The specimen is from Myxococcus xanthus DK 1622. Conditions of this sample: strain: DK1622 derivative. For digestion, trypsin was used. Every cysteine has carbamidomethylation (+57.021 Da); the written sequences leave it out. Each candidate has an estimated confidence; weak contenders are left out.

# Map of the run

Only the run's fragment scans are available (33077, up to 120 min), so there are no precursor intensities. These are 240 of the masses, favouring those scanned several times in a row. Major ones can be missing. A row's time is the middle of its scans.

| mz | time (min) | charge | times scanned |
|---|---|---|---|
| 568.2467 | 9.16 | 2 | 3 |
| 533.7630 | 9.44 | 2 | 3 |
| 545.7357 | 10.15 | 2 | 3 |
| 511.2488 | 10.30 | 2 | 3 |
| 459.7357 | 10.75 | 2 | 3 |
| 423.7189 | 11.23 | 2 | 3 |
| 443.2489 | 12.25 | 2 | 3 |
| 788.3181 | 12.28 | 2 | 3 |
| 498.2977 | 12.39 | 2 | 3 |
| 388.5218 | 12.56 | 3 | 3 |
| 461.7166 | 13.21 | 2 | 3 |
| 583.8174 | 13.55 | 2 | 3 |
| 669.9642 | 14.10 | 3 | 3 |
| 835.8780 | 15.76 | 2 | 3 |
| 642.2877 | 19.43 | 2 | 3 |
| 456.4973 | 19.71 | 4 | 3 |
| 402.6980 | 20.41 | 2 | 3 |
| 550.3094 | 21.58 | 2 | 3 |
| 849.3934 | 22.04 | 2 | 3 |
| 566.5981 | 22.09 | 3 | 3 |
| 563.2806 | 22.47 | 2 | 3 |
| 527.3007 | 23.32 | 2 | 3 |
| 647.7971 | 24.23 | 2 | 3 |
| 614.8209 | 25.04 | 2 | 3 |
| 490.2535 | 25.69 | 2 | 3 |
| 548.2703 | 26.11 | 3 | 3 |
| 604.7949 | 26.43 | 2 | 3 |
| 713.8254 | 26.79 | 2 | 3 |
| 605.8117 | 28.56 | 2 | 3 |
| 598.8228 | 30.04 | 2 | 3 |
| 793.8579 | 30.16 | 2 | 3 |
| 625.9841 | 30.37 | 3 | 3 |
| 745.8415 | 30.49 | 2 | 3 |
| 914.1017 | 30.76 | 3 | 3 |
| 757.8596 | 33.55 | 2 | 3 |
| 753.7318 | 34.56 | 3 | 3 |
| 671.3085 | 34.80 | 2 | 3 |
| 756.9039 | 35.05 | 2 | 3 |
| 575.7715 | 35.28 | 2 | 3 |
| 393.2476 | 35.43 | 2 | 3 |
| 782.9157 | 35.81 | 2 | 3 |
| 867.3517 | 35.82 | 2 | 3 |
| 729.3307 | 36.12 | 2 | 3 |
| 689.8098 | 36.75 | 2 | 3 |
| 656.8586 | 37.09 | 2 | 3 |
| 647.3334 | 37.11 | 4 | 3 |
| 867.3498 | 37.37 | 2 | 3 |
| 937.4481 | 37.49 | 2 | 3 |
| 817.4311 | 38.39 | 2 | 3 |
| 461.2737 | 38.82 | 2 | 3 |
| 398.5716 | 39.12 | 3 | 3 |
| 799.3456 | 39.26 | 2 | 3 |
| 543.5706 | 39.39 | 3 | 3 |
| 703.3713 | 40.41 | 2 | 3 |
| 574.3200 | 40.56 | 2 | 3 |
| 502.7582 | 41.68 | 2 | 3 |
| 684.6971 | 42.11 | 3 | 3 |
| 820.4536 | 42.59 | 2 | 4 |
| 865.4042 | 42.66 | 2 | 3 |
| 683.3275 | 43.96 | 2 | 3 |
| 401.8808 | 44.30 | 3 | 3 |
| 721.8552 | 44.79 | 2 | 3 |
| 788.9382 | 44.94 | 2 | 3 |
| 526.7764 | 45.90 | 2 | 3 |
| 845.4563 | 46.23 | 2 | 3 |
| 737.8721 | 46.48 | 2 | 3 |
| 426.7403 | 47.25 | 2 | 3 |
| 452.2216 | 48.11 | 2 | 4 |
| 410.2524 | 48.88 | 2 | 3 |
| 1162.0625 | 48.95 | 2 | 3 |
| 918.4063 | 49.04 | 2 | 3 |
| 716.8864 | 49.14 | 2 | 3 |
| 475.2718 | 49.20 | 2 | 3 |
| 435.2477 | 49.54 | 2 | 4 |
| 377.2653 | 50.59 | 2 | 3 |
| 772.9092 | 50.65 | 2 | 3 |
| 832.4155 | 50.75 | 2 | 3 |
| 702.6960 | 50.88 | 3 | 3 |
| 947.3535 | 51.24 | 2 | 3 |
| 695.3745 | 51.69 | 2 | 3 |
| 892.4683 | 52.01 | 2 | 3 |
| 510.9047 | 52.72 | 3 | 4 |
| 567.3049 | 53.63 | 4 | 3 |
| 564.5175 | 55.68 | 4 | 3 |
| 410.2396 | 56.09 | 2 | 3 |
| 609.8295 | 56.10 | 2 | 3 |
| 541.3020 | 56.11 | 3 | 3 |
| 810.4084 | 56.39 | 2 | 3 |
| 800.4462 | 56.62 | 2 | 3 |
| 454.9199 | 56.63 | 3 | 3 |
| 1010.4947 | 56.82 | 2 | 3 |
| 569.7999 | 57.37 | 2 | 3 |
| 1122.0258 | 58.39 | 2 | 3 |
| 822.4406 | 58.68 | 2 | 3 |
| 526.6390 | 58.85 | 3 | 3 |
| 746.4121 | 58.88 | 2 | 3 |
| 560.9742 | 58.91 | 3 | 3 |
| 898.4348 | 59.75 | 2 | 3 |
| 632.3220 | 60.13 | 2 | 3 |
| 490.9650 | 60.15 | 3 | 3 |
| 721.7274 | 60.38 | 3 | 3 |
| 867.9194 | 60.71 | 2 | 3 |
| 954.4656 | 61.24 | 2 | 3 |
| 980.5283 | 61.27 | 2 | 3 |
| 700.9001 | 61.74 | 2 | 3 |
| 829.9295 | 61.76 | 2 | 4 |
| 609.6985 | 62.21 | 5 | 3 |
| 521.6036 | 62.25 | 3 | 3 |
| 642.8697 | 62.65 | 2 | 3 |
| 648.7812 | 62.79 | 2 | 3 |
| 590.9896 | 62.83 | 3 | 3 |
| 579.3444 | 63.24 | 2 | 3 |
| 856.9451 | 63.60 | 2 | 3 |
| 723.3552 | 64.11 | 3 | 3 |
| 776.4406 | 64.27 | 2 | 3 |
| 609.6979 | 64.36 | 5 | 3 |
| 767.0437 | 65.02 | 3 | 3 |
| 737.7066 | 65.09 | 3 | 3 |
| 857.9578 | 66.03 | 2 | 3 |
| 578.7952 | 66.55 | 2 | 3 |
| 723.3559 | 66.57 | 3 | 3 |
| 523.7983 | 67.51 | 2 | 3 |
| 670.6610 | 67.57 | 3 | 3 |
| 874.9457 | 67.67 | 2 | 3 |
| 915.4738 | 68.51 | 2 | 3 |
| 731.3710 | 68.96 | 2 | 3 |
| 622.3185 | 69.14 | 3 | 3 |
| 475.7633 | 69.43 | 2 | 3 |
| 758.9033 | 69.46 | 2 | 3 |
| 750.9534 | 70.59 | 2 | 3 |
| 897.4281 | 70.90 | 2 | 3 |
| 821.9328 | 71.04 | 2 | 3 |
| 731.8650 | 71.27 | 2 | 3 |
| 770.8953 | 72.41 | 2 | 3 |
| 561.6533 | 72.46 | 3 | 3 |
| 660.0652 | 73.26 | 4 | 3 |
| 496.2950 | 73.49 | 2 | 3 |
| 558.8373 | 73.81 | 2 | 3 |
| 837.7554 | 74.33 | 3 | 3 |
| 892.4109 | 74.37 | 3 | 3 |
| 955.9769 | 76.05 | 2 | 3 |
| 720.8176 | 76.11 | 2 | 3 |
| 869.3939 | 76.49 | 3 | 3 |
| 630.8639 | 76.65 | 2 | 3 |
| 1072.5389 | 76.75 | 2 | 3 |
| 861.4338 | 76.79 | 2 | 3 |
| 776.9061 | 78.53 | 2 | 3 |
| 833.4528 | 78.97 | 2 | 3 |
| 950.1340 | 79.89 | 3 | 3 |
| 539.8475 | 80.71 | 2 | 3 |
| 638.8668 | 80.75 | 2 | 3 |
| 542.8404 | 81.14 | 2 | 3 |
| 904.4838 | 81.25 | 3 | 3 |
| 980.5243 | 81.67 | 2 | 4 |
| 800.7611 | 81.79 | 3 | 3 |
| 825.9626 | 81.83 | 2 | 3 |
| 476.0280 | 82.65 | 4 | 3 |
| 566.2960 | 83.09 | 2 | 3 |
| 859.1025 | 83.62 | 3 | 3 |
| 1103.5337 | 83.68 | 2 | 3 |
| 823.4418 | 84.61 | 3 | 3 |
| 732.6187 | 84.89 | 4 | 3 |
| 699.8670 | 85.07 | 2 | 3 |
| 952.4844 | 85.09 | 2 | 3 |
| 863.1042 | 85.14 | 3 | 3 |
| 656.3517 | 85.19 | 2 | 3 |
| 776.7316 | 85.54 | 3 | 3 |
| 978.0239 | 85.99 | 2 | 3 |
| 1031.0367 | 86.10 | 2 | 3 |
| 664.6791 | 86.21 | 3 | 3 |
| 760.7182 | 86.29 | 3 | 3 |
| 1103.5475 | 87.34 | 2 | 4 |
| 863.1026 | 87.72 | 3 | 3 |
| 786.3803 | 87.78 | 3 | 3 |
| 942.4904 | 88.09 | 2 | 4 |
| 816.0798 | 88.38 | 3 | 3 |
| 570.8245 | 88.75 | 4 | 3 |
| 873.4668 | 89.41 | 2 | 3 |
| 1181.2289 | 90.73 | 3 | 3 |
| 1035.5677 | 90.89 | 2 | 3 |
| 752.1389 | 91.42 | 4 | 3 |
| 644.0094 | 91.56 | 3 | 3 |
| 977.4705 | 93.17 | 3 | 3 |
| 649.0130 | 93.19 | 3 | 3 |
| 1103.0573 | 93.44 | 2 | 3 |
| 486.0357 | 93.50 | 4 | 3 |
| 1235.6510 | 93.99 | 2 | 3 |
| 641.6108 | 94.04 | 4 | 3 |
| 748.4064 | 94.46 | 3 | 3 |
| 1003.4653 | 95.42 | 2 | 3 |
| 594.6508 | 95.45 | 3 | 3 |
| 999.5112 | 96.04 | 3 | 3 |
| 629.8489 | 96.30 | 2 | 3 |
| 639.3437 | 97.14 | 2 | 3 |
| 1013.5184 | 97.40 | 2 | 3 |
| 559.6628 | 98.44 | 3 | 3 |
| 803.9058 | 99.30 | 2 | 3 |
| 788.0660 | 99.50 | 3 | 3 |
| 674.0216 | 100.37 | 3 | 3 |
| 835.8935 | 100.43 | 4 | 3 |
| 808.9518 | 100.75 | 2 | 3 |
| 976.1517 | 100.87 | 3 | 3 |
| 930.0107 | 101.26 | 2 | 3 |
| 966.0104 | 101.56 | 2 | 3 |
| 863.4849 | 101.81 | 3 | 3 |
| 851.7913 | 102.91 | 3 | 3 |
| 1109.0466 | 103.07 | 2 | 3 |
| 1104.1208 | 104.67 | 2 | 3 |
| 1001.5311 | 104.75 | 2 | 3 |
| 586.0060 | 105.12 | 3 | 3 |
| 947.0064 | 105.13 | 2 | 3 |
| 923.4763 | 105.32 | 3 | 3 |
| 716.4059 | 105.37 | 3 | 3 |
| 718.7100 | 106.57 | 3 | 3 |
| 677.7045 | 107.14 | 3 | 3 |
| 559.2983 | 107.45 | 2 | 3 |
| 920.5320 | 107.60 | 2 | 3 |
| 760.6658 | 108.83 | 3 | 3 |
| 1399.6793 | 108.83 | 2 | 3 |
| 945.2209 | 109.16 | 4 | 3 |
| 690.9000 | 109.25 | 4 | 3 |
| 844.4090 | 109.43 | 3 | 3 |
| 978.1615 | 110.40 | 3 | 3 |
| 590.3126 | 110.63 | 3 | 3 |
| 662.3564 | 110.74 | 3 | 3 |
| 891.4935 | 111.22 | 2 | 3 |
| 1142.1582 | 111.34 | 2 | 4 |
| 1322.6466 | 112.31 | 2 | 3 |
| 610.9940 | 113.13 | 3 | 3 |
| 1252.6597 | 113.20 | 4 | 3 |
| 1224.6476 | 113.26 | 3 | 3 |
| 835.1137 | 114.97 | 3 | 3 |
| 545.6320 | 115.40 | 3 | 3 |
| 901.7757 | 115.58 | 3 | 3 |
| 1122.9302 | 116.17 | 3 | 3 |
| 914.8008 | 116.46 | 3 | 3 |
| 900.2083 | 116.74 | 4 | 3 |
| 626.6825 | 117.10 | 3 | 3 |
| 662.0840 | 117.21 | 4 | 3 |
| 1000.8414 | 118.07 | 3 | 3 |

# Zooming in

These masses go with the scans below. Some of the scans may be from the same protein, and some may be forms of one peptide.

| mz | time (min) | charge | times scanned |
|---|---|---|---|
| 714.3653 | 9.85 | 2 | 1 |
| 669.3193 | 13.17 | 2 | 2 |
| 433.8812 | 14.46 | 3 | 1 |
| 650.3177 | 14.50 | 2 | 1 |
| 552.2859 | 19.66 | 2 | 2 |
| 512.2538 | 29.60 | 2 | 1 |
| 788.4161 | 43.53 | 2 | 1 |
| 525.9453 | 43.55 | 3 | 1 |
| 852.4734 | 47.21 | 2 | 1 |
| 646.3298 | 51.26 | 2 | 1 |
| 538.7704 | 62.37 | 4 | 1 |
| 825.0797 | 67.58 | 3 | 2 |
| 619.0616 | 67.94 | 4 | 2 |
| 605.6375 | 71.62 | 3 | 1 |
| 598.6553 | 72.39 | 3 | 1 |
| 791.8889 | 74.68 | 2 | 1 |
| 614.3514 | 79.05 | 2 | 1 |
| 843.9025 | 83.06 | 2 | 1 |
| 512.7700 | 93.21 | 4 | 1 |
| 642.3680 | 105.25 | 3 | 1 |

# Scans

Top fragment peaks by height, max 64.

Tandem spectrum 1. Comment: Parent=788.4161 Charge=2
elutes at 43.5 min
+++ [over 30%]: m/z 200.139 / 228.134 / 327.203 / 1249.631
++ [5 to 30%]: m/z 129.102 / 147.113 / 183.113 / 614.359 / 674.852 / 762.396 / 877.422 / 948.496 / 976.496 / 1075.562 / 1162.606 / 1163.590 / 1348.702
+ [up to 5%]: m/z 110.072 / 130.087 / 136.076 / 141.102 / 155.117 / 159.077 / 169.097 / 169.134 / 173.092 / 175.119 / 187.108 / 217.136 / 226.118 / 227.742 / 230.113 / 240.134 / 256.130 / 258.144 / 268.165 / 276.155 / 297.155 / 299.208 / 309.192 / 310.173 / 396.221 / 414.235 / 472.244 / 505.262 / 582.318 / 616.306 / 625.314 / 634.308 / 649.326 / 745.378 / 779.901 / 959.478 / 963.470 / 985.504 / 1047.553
Peak identities: 228.134 (b2); 200.139 (a2); 1249.631 (y11); 327.203 (b3); 976.496 (y8); 1348.702 (y12); 674.852 (y12^2); 877.422 (y7); 1162.606 (y10); 762.396 (y6); 129.102 (y1-H2O); 147.113 (y1); 1075.562 (y9); 187.108 (int(VS)); 276.155 (y2); 505.262 (y4); 582.318 (b6-H2O); 625.314 (y11^2); 779.901 (precursor-NH3^2); 634.308 (y5); 258.144 (y2-H2O); 414.235 (b4); 130.087 (y1-NH3); 299.208 (a3); 310.173 (b3-NH3); 745.378 (y6-NH3); 396.221 (b4-H2O); 309.192 (b3-H2O); 959.478 (y8-NH3); 472.244 (int(VDKE)); 230.113 (int(TQ)); 169.097 (int(VS-H2O))
Candidate: NLVSSVVDKETQEK (high, 99%)

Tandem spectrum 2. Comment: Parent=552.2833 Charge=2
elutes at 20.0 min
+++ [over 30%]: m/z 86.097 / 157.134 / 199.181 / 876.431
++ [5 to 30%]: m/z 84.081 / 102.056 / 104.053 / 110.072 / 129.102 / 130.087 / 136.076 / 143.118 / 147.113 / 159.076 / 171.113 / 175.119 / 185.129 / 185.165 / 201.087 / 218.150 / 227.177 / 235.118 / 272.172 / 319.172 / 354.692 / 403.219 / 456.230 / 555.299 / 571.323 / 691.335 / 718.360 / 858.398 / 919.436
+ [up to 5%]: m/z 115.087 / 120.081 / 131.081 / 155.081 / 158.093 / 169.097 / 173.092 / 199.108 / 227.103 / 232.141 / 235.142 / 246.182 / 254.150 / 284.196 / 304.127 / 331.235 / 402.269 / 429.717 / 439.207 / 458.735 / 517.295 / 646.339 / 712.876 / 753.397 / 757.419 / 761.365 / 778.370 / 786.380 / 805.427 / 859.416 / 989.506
Peak identities: 86.097 (L/I immonium); 157.134 (a2); 129.102 (y1-H2O); 147.113 (y1); 84.081 (K-NH3 immonium); 185.129 (b2); 919.436 (y9); 130.087 (y1-NH3); 102.056 (E immonium); 218.150 (y2); 761.365 (y7); 402.269 (y4); 331.235 (y3); 254.150 (b3-H2O); 517.295 (y5); 646.339 (y6)
Candidate: AISADEDAIAK (high, 99%)

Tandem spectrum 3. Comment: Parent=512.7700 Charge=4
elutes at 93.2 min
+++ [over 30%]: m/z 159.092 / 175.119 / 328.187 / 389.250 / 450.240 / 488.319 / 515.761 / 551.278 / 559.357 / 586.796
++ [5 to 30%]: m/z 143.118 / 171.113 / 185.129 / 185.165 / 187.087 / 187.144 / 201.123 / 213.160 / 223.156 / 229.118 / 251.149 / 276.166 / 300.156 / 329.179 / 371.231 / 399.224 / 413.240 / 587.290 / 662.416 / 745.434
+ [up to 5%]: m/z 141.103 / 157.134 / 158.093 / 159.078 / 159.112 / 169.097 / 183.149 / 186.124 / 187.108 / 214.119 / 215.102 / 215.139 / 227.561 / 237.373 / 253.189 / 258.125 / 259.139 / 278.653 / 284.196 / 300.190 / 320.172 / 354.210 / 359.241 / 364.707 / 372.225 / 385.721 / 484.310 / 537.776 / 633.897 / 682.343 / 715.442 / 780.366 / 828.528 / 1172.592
Peak identities: 159.092 (W immonium); 559.357 (y5); 551.278 (b10^2); 450.240 (b8^2); 488.319 (y4); 389.250 (y3); 515.761 (b9^2); 586.796 (b11^2); 175.119 (y1); 745.434 (y6); 185.165 (int(VL-CO)); 185.129 (int(IA)); 213.160 (int(VL)); 329.179 (b6^2); 276.166 (y2); 187.144 (int(TL-CO)); 143.118 (int(AV-CO)); 171.113 (int(AV)); 251.149 (b2); 223.156 (a2); 259.139 (y2-NH3); 284.196 (int(AVL)); 1172.592 (b11); 157.134 (int(IA-CO)); 364.707 (y6-NH3^2); 372.225 (y3-NH3); 215.139 (int(TL)); 320.172 (b6-H2O^2); 385.721 (b7^2); 141.103 (int(AP-CO)); 186.124 (y3-H2O^2); 158.093 (y1-NH3); 169.097 (int(AP)); 258.125 (int(WA)); 278.653 (b5^2)
Candidate: HIAPHTLEMAAMWAVLTR (high, 99%)

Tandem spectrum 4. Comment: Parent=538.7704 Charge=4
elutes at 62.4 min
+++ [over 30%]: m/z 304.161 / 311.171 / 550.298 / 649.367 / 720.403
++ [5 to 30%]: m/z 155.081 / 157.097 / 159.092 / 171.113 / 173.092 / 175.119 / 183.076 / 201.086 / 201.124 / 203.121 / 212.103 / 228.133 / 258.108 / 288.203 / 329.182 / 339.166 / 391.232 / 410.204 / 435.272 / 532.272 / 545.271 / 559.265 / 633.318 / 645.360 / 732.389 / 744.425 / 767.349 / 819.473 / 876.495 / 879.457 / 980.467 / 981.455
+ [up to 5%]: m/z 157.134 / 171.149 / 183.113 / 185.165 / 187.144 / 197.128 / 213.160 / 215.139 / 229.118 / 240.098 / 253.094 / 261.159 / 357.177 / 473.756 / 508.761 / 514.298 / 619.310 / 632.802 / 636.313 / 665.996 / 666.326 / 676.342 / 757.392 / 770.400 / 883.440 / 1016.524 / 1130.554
Peak identities: 304.161 (y2); 175.119 (y1); 732.389 (y6); 633.318 (y5); 157.097 (b2); 879.457 (y7); 980.467 (b18-H2O^2); 532.272 (y4); 1130.554 (y9); 666.326 (y17^3 iso1); 757.392 (y13^2); 883.440 (y15^2); 1016.524 (y8); 508.761 (y8^2); 665.996 (y17^3)
Candidate: GVMVDHGNLVNHFVTLDER (high, 99%)

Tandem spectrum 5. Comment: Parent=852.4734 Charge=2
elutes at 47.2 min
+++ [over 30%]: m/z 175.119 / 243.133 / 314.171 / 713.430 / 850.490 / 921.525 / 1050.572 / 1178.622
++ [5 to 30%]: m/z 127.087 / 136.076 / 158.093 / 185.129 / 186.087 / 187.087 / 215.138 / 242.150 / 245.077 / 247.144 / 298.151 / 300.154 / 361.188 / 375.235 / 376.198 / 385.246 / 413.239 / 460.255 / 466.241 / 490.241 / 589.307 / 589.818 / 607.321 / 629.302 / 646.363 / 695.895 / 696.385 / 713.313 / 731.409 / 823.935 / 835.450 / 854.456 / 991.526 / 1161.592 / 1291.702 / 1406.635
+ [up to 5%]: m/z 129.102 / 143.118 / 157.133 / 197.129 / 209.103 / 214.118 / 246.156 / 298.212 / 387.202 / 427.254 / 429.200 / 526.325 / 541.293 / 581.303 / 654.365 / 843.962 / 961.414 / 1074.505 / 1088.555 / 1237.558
Peak identities: 713.430 (y7); 314.171 (b3); 175.119 (y1); 850.490 (y8); 921.525 (y9); 1050.572 (y10); 243.133 (b2); 1178.622 (y11); 1291.702 (y12); 413.239 (b4); 385.246 (a4); 731.409 (y14^2); 991.526 (b9); 646.363 (y12^2); 158.093 (y1-NH3); 215.138 (a2); 242.150 (int(LQ)); 607.321 (b12-NH3^2); 1161.592 (y11-NH3); 375.235 (y3); 854.456 (b8); 300.154 (int(EAV)); 589.818 (y11^2); 695.895 (y13^2); 581.303 (y11-NH3^2); 526.325 (b5); 209.103 (int(AH)); 843.962 (precursor-NH3^2)
Candidate: LEAVLQEAHPAAVVTR (high, 99%)

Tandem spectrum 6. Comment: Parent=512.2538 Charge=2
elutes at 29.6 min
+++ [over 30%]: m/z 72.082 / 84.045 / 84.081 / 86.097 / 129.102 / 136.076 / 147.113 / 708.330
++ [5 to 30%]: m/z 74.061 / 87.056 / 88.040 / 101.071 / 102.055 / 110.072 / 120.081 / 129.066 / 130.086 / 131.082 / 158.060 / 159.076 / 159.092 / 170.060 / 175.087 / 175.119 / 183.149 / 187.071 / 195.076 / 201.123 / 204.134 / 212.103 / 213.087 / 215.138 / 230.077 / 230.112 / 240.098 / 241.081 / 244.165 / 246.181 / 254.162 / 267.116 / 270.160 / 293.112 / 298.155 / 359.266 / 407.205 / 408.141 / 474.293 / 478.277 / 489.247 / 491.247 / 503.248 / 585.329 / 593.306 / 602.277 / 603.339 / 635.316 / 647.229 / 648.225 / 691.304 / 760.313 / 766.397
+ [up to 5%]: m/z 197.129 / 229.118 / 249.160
Peak identities: 136.076 (Y immonium); 86.097 (L/I immonium); 129.102 (y1-H2O); 72.082 (V immonium); 147.113 (y1); 84.045 (E-H2O immonium); 84.081 (K-NH3 immonium); 130.086 (y1-NH3); 647.229 (b5-H2O); 101.071 (a1); 246.181 (y2); 102.055 (E immonium); 503.248 (precursor-H2O^2); 766.397 (y6); 408.141 (int(YED)); 760.313 (b6-H2O); 603.339 (y5); 474.293 (y4); 241.081 (b2-NH3); 293.112 (int(EY)); 240.098 (b2-H2O); 201.123 (int(DI-CO)); 359.266 (y3); 230.112 (a2); 585.329 (y5-H2O); 88.040 (D immonium); 229.118 (int(DI))
Candidate: QEYEDIVK (high, 99%)

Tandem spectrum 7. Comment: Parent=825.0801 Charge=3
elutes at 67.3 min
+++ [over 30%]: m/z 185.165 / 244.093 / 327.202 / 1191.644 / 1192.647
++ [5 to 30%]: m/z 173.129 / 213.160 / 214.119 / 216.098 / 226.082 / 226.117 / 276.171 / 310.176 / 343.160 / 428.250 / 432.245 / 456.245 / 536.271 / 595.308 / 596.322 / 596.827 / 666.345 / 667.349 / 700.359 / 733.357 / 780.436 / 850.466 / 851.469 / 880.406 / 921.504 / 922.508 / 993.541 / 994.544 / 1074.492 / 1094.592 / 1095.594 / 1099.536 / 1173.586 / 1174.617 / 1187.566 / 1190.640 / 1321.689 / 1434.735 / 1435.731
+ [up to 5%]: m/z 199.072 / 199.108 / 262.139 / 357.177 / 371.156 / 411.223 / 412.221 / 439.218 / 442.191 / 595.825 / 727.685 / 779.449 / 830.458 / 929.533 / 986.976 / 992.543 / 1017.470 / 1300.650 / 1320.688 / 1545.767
Peak identities: 310.176 (y2); 733.357 (y19^3); 1099.536 (y19^2); 536.271 (y4); 1173.586 (b10); 1187.566 (y10); 700.359 (y12^2); 880.406 (y7); 276.171 (b2); 986.976 (y17^2); 1017.470 (y8); 439.218 (y3); 1300.650 (y11)
Candidate: KFPQTDIDEVILGHTNEPEYK (fairly high, 90%)

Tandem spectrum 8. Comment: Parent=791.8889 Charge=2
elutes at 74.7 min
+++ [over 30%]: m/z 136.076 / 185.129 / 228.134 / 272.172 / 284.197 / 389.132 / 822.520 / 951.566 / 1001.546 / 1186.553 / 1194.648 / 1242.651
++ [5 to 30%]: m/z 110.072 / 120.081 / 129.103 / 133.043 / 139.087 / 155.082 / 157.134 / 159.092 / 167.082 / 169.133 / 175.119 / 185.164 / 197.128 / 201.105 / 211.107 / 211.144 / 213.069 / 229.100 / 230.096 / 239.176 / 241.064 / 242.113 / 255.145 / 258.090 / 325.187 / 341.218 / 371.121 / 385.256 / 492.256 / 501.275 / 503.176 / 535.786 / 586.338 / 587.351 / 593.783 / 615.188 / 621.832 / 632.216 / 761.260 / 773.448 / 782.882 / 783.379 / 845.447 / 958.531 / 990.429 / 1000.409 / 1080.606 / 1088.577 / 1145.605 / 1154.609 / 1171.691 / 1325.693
Peak identities: 822.520 (y7); 272.172 (y2); 389.132 (b3); 1194.648 (y10); 951.566 (y8); 175.119 (y1); 1080.606 (y9); 783.379 (precursor-NH3^2); 1325.693 (y11); 133.043 (a1); 385.256 (y3); 258.090 (b2); 230.096 (a2); 782.882 (precursor-H2O^2); 615.188 (b5-NH3); 341.218 (int(LNL)); 632.216 (b5); 503.176 (b4); 255.145 (y2-NH3); 761.260 (b6); 371.121 (b3-H2O); 325.187 (int(PLN))
Candidate: CPMNEEPLNLIPR (high, 99%)

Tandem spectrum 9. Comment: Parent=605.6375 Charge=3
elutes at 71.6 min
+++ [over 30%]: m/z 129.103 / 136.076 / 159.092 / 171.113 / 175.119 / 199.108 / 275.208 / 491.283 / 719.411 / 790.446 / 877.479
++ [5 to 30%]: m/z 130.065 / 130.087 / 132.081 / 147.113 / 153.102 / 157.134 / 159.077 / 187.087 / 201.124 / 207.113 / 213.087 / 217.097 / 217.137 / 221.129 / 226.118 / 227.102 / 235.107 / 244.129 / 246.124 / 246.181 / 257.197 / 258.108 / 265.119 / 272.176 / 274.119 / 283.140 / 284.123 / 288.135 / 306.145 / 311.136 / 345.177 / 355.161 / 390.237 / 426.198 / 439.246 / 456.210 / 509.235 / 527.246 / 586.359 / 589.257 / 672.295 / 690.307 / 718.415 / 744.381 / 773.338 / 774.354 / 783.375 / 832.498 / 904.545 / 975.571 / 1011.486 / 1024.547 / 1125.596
Peak identities: 159.092 (W immonium); 129.103 (y1-H2O); 877.479 (y7); 275.208 (y2); 136.076 (Y immonium); 491.283 (y4); 199.108 (b2); 790.446 (y6); 171.113 (a2); 527.246 (b6); 1024.547 (y8); 1125.596 (y9); 147.113 (y1); 672.295 (b7-H2O); 690.307 (b7); 274.119 (int(SW)); 207.113 (int(AY-CO)); 390.237 (y3); 235.107 (int(AY)); 227.102 (int(PE)); 509.235 (b6-H2O); 244.129 (int(DK)); 355.161 (int(PEGA)); 426.198 (int(PEGAA)); 246.124 (int(SW-CO)); 284.123 (int(PEG)); 130.087 (y1-NH3); 306.145 (int(AAY)); 345.177 (int(TDK)); 456.210 (b5); 257.197 (y2-H2O); 439.246 (y7^2); 265.119 (int(YT)); 258.108 (int(EGA)); 586.359 (y5-H2O); 744.381 (y13^2)
Candidate: TPEGAAYTFSWLTDKK (high, 99%)

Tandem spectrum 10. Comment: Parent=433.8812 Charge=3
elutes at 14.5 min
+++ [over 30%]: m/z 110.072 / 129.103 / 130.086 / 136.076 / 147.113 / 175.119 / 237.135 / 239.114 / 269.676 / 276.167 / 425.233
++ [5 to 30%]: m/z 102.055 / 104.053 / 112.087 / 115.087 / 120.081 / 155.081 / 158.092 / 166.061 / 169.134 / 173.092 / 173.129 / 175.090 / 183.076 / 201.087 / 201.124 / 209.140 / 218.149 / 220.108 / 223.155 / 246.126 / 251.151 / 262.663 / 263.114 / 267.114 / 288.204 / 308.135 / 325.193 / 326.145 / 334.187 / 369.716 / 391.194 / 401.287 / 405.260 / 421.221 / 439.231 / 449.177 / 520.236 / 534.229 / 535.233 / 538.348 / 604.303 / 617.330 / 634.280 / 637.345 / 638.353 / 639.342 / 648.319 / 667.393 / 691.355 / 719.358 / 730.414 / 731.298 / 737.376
Peak identities: 276.167 (y2); 110.072 (H immonium); 175.119 (y1); 239.114 (b2); 102.055 (E immonium); 421.221 (b4-H2O); 439.231 (b4); 326.145 (b3); 391.194 (y3); 308.135 (b3-H2O); 158.092 (y1-NH3); 731.298 (y6-NH3); 112.087 (R-NH3 immonium); 520.236 (y4); 634.280 (y5)
Candidate: THSLINNEDTR (high, 99%)

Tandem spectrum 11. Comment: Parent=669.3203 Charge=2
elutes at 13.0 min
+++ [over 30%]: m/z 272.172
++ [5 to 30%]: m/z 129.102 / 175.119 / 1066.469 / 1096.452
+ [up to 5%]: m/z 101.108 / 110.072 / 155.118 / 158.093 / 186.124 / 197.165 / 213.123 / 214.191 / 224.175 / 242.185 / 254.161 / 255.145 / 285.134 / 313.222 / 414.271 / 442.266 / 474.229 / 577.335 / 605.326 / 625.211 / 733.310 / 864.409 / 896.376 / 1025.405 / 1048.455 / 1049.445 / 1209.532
Peak identities: 272.172 (y2); 1066.469 (b10); 175.119 (y1); 1096.452 (y10); 605.326 (b5); 733.310 (y7); 896.376 (y8); 255.145 (y2-NH3); 242.185 (b2); 577.335 (a5); 101.108 (a1); 864.409 (b8); 1048.455 (b10-H2O); 224.175 (b2-H2O); 1209.532 (y11); 1049.445 (b10-NH3); 1025.405 (y9); 254.161 (y2-H2O); 414.271 (a4); 442.266 (b4); 474.229 (y4); 214.191 (a2); 313.222 (b3); 158.093 (y1-NH3)
Candidate: KIAEYGSDSDPR (high, 99%)

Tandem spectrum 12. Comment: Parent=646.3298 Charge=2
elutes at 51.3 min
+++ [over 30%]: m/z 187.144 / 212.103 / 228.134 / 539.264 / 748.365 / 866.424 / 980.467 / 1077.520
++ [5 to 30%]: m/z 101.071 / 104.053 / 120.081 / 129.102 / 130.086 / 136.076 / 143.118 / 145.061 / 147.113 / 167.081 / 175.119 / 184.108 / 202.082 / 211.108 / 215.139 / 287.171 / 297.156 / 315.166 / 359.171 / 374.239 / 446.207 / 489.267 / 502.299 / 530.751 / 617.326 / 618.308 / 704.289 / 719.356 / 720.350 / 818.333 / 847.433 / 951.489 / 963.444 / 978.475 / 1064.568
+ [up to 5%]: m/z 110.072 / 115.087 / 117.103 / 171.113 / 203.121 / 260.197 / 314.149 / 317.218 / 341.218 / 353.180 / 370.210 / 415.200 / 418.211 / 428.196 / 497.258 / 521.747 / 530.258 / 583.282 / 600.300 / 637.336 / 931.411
Peak identities: 187.144 (a2); 212.103 (int(PN)); 539.264 (y9^2); 1077.520 (y9); 866.424 (y7); 228.134 (int(NI)); 980.467 (y8); 719.356 (y6); 147.113 (y1); 215.139 (b2); 129.102 (y1-H2O); 530.751 (y9-NH3^2); 618.308 (y5); 184.108 (int(PN-CO)); 359.171 (int(PNF)); 489.267 (y4); 374.239 (y3); 130.086 (y1-NH3); 963.444 (y8-NH3); 120.081 (F immonium); 704.289 (int(PNFTED)); 260.197 (y2); 600.300 (y5-H2O); 530.258 (y9-H2O^2)
Candidate: TLPNFTEDNIK (high, 99%)

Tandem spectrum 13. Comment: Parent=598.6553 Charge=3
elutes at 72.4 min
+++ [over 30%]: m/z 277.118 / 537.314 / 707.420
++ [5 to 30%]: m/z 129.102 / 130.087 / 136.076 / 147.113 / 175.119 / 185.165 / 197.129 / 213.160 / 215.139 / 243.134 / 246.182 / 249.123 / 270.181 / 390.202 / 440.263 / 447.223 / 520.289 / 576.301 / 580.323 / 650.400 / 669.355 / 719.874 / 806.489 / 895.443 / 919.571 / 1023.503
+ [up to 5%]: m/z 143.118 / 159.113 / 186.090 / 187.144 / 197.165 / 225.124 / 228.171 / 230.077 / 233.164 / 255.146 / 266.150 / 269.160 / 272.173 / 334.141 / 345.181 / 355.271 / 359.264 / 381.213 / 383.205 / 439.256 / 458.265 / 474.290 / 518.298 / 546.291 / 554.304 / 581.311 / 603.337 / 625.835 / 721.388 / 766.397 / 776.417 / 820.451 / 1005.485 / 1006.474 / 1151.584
Relative to scan 6, the neutral mass is about 770.45 Da heavier. Shared peaks include that scan's y1, y2, y3, y4, y5 and y6.
Peak identities: 215.139 (a2); 129.102 (y1-H2O); 147.113 (y1); 243.134 (b2); 136.076 (Y immonium); 246.182 (y2); 719.874 (y12^2); 576.301 (y9^2); 130.087 (y1-NH3); 1023.503 (y8); 669.355 (y11^2); 895.443 (y7); 1006.474 (y8-NH3); 766.397 (y6); 225.124 (b2-H2O); 776.417 (y13^2); 474.290 (y4); 359.264 (y3); 228.171 (y2-H2O); 439.256 (b4-H2O); 1151.584 (y9); 625.835 (y10^2); 603.337 (y5); 1005.485 (y8-H2O)
Candidate: ELLTSVKQEYEDIVK (high, 99%)
Apparently also in the isolation window: FELVGIPPAPR, charge 2, m/z 598.35; its peaks: 175.119 (y1); 272.173 (y2); 277.118 (b2); 390.202 (b3); 440.263 (y4); 537.314 (y5); 546.291 (b5); 650.400 (y6); 707.420 (y7); 806.489 (y8); 919.571 (y9)

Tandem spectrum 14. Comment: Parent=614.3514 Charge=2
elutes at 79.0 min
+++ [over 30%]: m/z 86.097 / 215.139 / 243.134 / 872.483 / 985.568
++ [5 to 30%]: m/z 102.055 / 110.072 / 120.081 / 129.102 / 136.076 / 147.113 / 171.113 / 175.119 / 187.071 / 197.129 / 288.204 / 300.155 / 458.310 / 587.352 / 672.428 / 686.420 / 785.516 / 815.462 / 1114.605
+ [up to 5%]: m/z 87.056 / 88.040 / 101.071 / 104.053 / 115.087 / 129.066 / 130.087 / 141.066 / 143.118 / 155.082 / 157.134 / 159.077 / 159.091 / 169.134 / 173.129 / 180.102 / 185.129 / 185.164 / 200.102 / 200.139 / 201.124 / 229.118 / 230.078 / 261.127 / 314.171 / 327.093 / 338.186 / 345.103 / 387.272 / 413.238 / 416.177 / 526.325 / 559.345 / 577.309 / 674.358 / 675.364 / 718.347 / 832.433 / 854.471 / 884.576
Peak identities: 86.097 (L/I immonium); 243.134 (b2); 215.139 (a2); 985.568 (y9); 872.483 (y8); 175.119 (y1); 686.420 (y6); 587.352 (y5); 300.155 (int(ELG)); 102.055 (E immonium); 815.462 (y7); 187.071 (int(GE)); 1114.605 (y10); 458.310 (y4); 171.113 (int(LG)); 288.204 (y2); 159.077 (int(GE-CO)); 201.124 (int(EV-CO)); 413.238 (b4); 229.118 (int(EV)); 854.471 (y8-H2O); 387.272 (y3); 143.118 (int(LG-CO))
Candidate: IELGEVEAVLR (high, 99%)

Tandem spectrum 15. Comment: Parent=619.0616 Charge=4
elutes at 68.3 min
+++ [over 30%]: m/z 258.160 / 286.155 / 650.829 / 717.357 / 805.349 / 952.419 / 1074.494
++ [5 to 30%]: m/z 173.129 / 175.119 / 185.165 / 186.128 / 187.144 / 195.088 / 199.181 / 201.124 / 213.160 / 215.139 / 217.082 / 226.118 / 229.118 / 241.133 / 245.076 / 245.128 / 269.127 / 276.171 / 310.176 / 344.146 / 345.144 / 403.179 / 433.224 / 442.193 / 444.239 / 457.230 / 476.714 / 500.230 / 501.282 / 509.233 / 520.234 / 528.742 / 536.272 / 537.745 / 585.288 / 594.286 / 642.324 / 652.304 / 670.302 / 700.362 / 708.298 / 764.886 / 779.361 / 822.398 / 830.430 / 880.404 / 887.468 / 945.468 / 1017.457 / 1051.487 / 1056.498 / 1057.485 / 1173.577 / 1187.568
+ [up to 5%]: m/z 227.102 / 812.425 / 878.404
The same neutral mass as scan 7, at another charge. The peaks in common include scan 7's b2, b10, y2, y4, y7, y8, y10 and y12^2.
Peak identities: 258.160 (b2-H2O); 717.357 (b6); 650.829 (y11^2); 310.176 (y2); 442.193 (int(PQTD)); 536.272 (y4); 594.286 (y10^2); 245.076 (int(DE)); 880.404 (y7); 226.118 (int(PQ)); 201.124 (int(DI-CO)); 537.745 (y9^2); 344.146 (int(DID)); 822.398 (y14^2); 217.082 (int(TD)); 509.233 (y8^2); 185.165 (int(VI-CO)); 945.468 (b8); 229.118 (int(DI)); 1187.568 (y10); 276.171 (b2); 700.362 (y12^2); 528.742 (y9-H2O^2); 670.302 (int(PQTDID)); 764.886 (y13^2); 501.282 (b4); 779.361 (y6); 213.160 (int(VI)); 195.088 (int(GH)); 1173.577 (b10); 585.288 (y10-H2O^2); 457.230 (int(IDEV)); 500.230 (y8-H2O^2); 1056.498 (b9-H2O); 1017.457 (y8); 1057.485 (b9-NH3); 245.128 (int(FP)); 227.102 (int(EP)); 812.425 (b7-H2O)
Candidate: KFPQTDIDEVILGHTNEPEYK (high, 99%)

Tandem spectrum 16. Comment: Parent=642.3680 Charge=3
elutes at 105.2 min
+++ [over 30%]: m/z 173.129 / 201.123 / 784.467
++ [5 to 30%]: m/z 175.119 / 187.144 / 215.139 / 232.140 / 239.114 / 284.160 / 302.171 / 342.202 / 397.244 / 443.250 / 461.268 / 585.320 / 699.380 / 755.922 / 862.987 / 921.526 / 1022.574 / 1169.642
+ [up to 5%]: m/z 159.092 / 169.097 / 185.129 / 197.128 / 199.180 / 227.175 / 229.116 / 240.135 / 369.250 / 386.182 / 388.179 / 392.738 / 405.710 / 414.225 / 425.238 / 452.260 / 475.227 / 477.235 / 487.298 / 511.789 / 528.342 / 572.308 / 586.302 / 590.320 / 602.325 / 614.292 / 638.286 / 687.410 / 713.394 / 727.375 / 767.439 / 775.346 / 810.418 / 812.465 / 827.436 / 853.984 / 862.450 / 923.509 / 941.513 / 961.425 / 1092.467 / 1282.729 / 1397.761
Peak identities: 173.129 (a2); 784.467 (y8); 201.123 (b2); 187.144 (int(TL-CO)); 755.922 (y14^2); 215.139 (int(TL)); 862.987 (y16^2); 921.526 (y9); 699.380 (y13^2); 1169.642 (y11); 1022.574 (y10); 284.160 (b3-H2O); 302.171 (b3); 443.250 (int(TLLD)); 585.320 (y11^2); 461.268 (y9^2); 175.119 (y1); 342.202 (int(LLD)); 397.244 (b4-H2O); 239.114 (int(TH)); 812.465 (y15^2); 487.298 (y5); 687.410 (y7); 1397.761 (y13); 511.789 (y10^2); 392.738 (y8^2); 229.116 (int(LD)); 452.260 (y9-H2O^2); 386.182 (int(FTH)); 1282.729 (y12); 199.180 (int(LL-CO)); 477.235 (int(DIFT)); 853.984 (y16-H2O^2); 185.129 (int(AL)); 528.342 (b5); 197.128 (int(TL-H2O)); 227.175 (int(LL)); 767.439 (y8-NH3)
Candidate: TVTLLDIFTHPTVGALAR (high, 99%)
Apparently also in the isolation window: ERDALKNPAALLALMWHYAGDGR, charge 4, m/z 642.83; its peaks: 232.140 (y2); 475.227 (y5); 638.286 (y6); 713.394 (b6); 775.346 (y7); 827.436 (b7); 961.425 (y8); 1092.467 (y9)

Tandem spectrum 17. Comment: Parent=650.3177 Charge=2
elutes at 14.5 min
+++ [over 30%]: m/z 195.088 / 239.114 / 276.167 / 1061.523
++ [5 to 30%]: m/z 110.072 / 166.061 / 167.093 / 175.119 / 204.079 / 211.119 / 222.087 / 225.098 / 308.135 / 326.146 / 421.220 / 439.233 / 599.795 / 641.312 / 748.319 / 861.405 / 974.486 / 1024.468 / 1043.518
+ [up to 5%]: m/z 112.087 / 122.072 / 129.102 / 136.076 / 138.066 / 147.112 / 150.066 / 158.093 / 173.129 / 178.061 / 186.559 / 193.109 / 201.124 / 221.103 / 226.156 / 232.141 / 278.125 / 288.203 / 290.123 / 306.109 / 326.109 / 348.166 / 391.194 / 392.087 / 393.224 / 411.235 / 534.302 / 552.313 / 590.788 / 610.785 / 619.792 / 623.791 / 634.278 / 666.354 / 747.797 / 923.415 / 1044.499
Same neutral mass as scan 10, at another charge and at about the same time. Recurring here: that scan's b2, b3, b4, y1, y2, y3 and y5.
Peak identities: 239.114 (b2); 1061.523 (y9); 276.167 (y2); 974.486 (y8); 748.319 (y6); 326.146 (b3); 861.405 (y7); 110.072 (H immonium); 308.135 (b3-H2O); 175.119 (y1); 439.233 (b4); 211.119 (a2); 421.220 (b4-H2O); 599.795 (y10^2); 641.312 (precursor-H2O^2); 1043.518 (y9-H2O); 225.098 (int(HS)); 1024.468 (b9); 1044.499 (y9-NH3); 221.103 (b2-H2O); 590.788 (y10-H2O^2); 552.313 (b5); 634.278 (y5); 391.194 (y3); 534.302 (b5-H2O); 411.235 (a4); 201.124 (int(SL)); 666.354 (b6); 158.093 (y1-NH3); 173.129 (int(SL-CO)); 112.087 (R-NH3 immonium)
Candidate: THSLINNEDTR (high, 99%)

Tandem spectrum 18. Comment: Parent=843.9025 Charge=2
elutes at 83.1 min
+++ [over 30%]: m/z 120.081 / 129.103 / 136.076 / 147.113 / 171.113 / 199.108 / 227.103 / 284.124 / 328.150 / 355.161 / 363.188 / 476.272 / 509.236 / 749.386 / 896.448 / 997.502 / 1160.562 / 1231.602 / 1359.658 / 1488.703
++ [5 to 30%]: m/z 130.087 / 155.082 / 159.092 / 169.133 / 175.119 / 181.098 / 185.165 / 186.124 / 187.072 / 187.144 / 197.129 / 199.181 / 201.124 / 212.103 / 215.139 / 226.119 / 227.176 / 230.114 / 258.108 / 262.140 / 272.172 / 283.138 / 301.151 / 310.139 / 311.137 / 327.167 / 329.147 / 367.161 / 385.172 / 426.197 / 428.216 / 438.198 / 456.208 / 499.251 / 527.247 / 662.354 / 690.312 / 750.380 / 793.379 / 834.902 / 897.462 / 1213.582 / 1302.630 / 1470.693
Relative to scan 9, the neutral mass is about 128.10 Da lighter. Shared peaks include scan 9's b2, b5, b6, b7 and y1. Shifted by that mass: that scan's y3 to 262.140 (y2 here), y4 to 363.188 (y3 here), y6 to 662.354 (y5 here), y7 to 749.386 (y6 here), y8 to 896.448 (y7 here).
Peak identities: 199.108 (b2); 1160.562 (y9); 171.113 (a2); 1231.602 (y10); 997.502 (y8); 1359.658 (y12); 363.188 (y3); 227.103 (int(PE)); 129.103 (y1-H2O); 1488.703 (y13); 284.124 (int(PEG)); 749.386 (y6); 896.448 (y7); 476.272 (y4); 120.081 (F immonium); 136.076 (Y immonium); 147.113 (y1); 355.161 (int(PEGA)); 328.150 (b3); 509.236 (b6-H2O); 793.379 (y14^2); 456.208 (b5); 662.354 (y5); 159.092 (W immonium); 262.140 (y2); 438.198 (b5-H2O); 310.139 (b3-H2O); 428.216 (a5); 385.172 (b4); 527.247 (b6); 426.197 (int(PEGAA)); 1302.630 (y11); 130.087 (y1-NH3); 499.251 (y8^2); 1213.582 (y10-H2O); 197.129 (int(LT-H2O)); 258.108 (int(EGA)); 690.312 (b7); 181.098 (b2-H2O); 367.161 (b4-H2O); 834.902 (precursor-H2O^2); 329.147 (int(EGAA)); 187.072 (int(EG)); 215.139 (int(LT)); 187.144 (int(LT-CO)); 1470.693 (y13-H2O)
Candidate: TPEGAAYTFSWLTDK (high, 99%)

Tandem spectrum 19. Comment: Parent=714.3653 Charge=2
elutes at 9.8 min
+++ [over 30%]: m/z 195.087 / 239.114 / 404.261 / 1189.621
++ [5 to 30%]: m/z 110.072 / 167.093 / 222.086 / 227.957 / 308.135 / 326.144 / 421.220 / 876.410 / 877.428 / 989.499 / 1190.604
Compared with scan 10, the neutral mass is about 128.09 Da heavier. The peaks in common include scan 10's b2 and b3. Shifted by that mass: that scan's y2 to 404.261 (y3 here).
Peak identities: 239.114 (b2); 1189.621 (y10); 404.261 (y3); 876.410 (y7); 326.144 (b3); 989.499 (y8); 110.072 (H immonium); 421.220 (b4-H2O); 308.135 (b3-H2O)
Candidate: THSLINNEDTRK (fairly high, 90%)

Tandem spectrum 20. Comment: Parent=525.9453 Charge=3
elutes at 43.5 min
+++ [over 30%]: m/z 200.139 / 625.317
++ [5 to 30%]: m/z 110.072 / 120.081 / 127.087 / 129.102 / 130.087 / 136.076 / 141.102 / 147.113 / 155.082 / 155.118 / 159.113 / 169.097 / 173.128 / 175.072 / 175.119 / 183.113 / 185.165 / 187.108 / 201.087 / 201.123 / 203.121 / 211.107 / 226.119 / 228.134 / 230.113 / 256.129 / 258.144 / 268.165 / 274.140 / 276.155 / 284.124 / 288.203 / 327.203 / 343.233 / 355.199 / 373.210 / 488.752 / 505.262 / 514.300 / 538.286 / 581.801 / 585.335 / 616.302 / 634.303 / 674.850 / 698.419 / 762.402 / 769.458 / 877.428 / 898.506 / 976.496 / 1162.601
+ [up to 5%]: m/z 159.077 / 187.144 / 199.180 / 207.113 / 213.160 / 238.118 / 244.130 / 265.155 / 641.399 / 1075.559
The same neutral mass as scan 1, in a different charge state and at about the same time. The peaks in common include that scan's y5, y6, y7, y8, y9, y10, y11^2 and y12^2.
Peak identities: 200.139 (a2); 625.317 (y11^2); 129.102 (y1-H2O); 256.129 (int(VSS-H2O)); 877.428 (y7); 228.134 (b2); 147.113 (y1); 976.496 (y8); 674.850 (y12^2); 159.113 (int(VS-CO)); 274.140 (int(VSS)); 762.402 (y6); 187.108 (int(VS)); 130.087 (y1-NH3); 581.801 (y10^2); 327.203 (b3); 505.262 (y4); 634.303 (y5); 538.286 (y9^2); 488.752 (y8^2); 276.155 (y2); 258.144 (y2-H2O); 185.165 (int(LV-CO)); 175.072 (int(SS)); 169.097 (int(VS-H2O)); 211.107 (b2-NH3); 373.210 (int(VSSV)); 1162.601 (y10); 230.113 (int(TQ)); 213.160 (int(LV)); 1075.559 (y9); 244.130 (y4-H2O^2)
Candidate: NLVSSVVDKETQEK (high, 99%)

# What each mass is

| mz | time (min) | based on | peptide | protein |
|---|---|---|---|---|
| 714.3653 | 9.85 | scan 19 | THSLINNEDTRK | prkA |
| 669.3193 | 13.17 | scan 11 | KIAEYGSDSDPR | prkA |
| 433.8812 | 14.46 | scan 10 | THSLINNEDTR | prkA |
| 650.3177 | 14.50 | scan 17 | THSLINNEDTR | prkA |
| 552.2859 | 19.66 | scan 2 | AISADEDAIAK | prkA |
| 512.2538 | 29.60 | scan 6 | QEYEDIVK | prkA |
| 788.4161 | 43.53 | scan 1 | NLVSSVVDKETQEK | prkA |
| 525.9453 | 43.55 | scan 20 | NLVSSVVDKETQEK | prkA |
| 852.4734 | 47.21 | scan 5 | LEAVLQEAHPAAVVTR | Non-ribosomal peptide synthase (Q1D438) |
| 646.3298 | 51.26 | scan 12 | TLPNFTEDNIK | prkA |
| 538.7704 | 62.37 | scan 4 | GVMVDHGNLVNHFVTLDER | Non-ribosomal peptide synthase (Q1D438) |
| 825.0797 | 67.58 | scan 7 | KFPQTDIDEVILGHTNEPEYK | prkA |
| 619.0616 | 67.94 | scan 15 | KFPQTDIDEVILGHTNEPEYK | prkA |
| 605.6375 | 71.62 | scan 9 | TPEGAAYTFSWLTDKK | prkA |
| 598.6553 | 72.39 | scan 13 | ELLTSVKQEYEDIVK | prkA |
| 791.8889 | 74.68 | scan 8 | CPMNEEPLNLIPR | prkA |
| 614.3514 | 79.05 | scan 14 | IELGEVEAVLR | Non-ribosomal peptide synthase (Q1D438) |
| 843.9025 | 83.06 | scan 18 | TPEGAAYTFSWLTDK | prkA |
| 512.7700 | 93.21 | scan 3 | HIAPHTLEMAAMWAVLTR | prkA |
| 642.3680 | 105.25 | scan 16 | TVTLLDIFTHPTVGALAR | Non-ribosomal peptide synthase (Q1D438) |

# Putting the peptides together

- Scans 1, 2, 3, 6, 7, 8, 9, 10, 11, 12, 13, 15, 17, 18, 19 and 20: 13 peptides of PrkA protein (prkA, Q1D060). These scans cover residues 143-158, 171-183, 273-284, 329-349, 395-412, 434-444, 495-506, 510-524, 530-540 and 637-650 of its 687 residues.
- Scans 4, 5, 14 and 16: 4 peptides of Non-ribosomal peptide synthase (MXAN_4414, Q1D438). These scans cover residues 3378-3393, 3445-3463, 3692-3702 and 3851-3868 of its 3906 residues.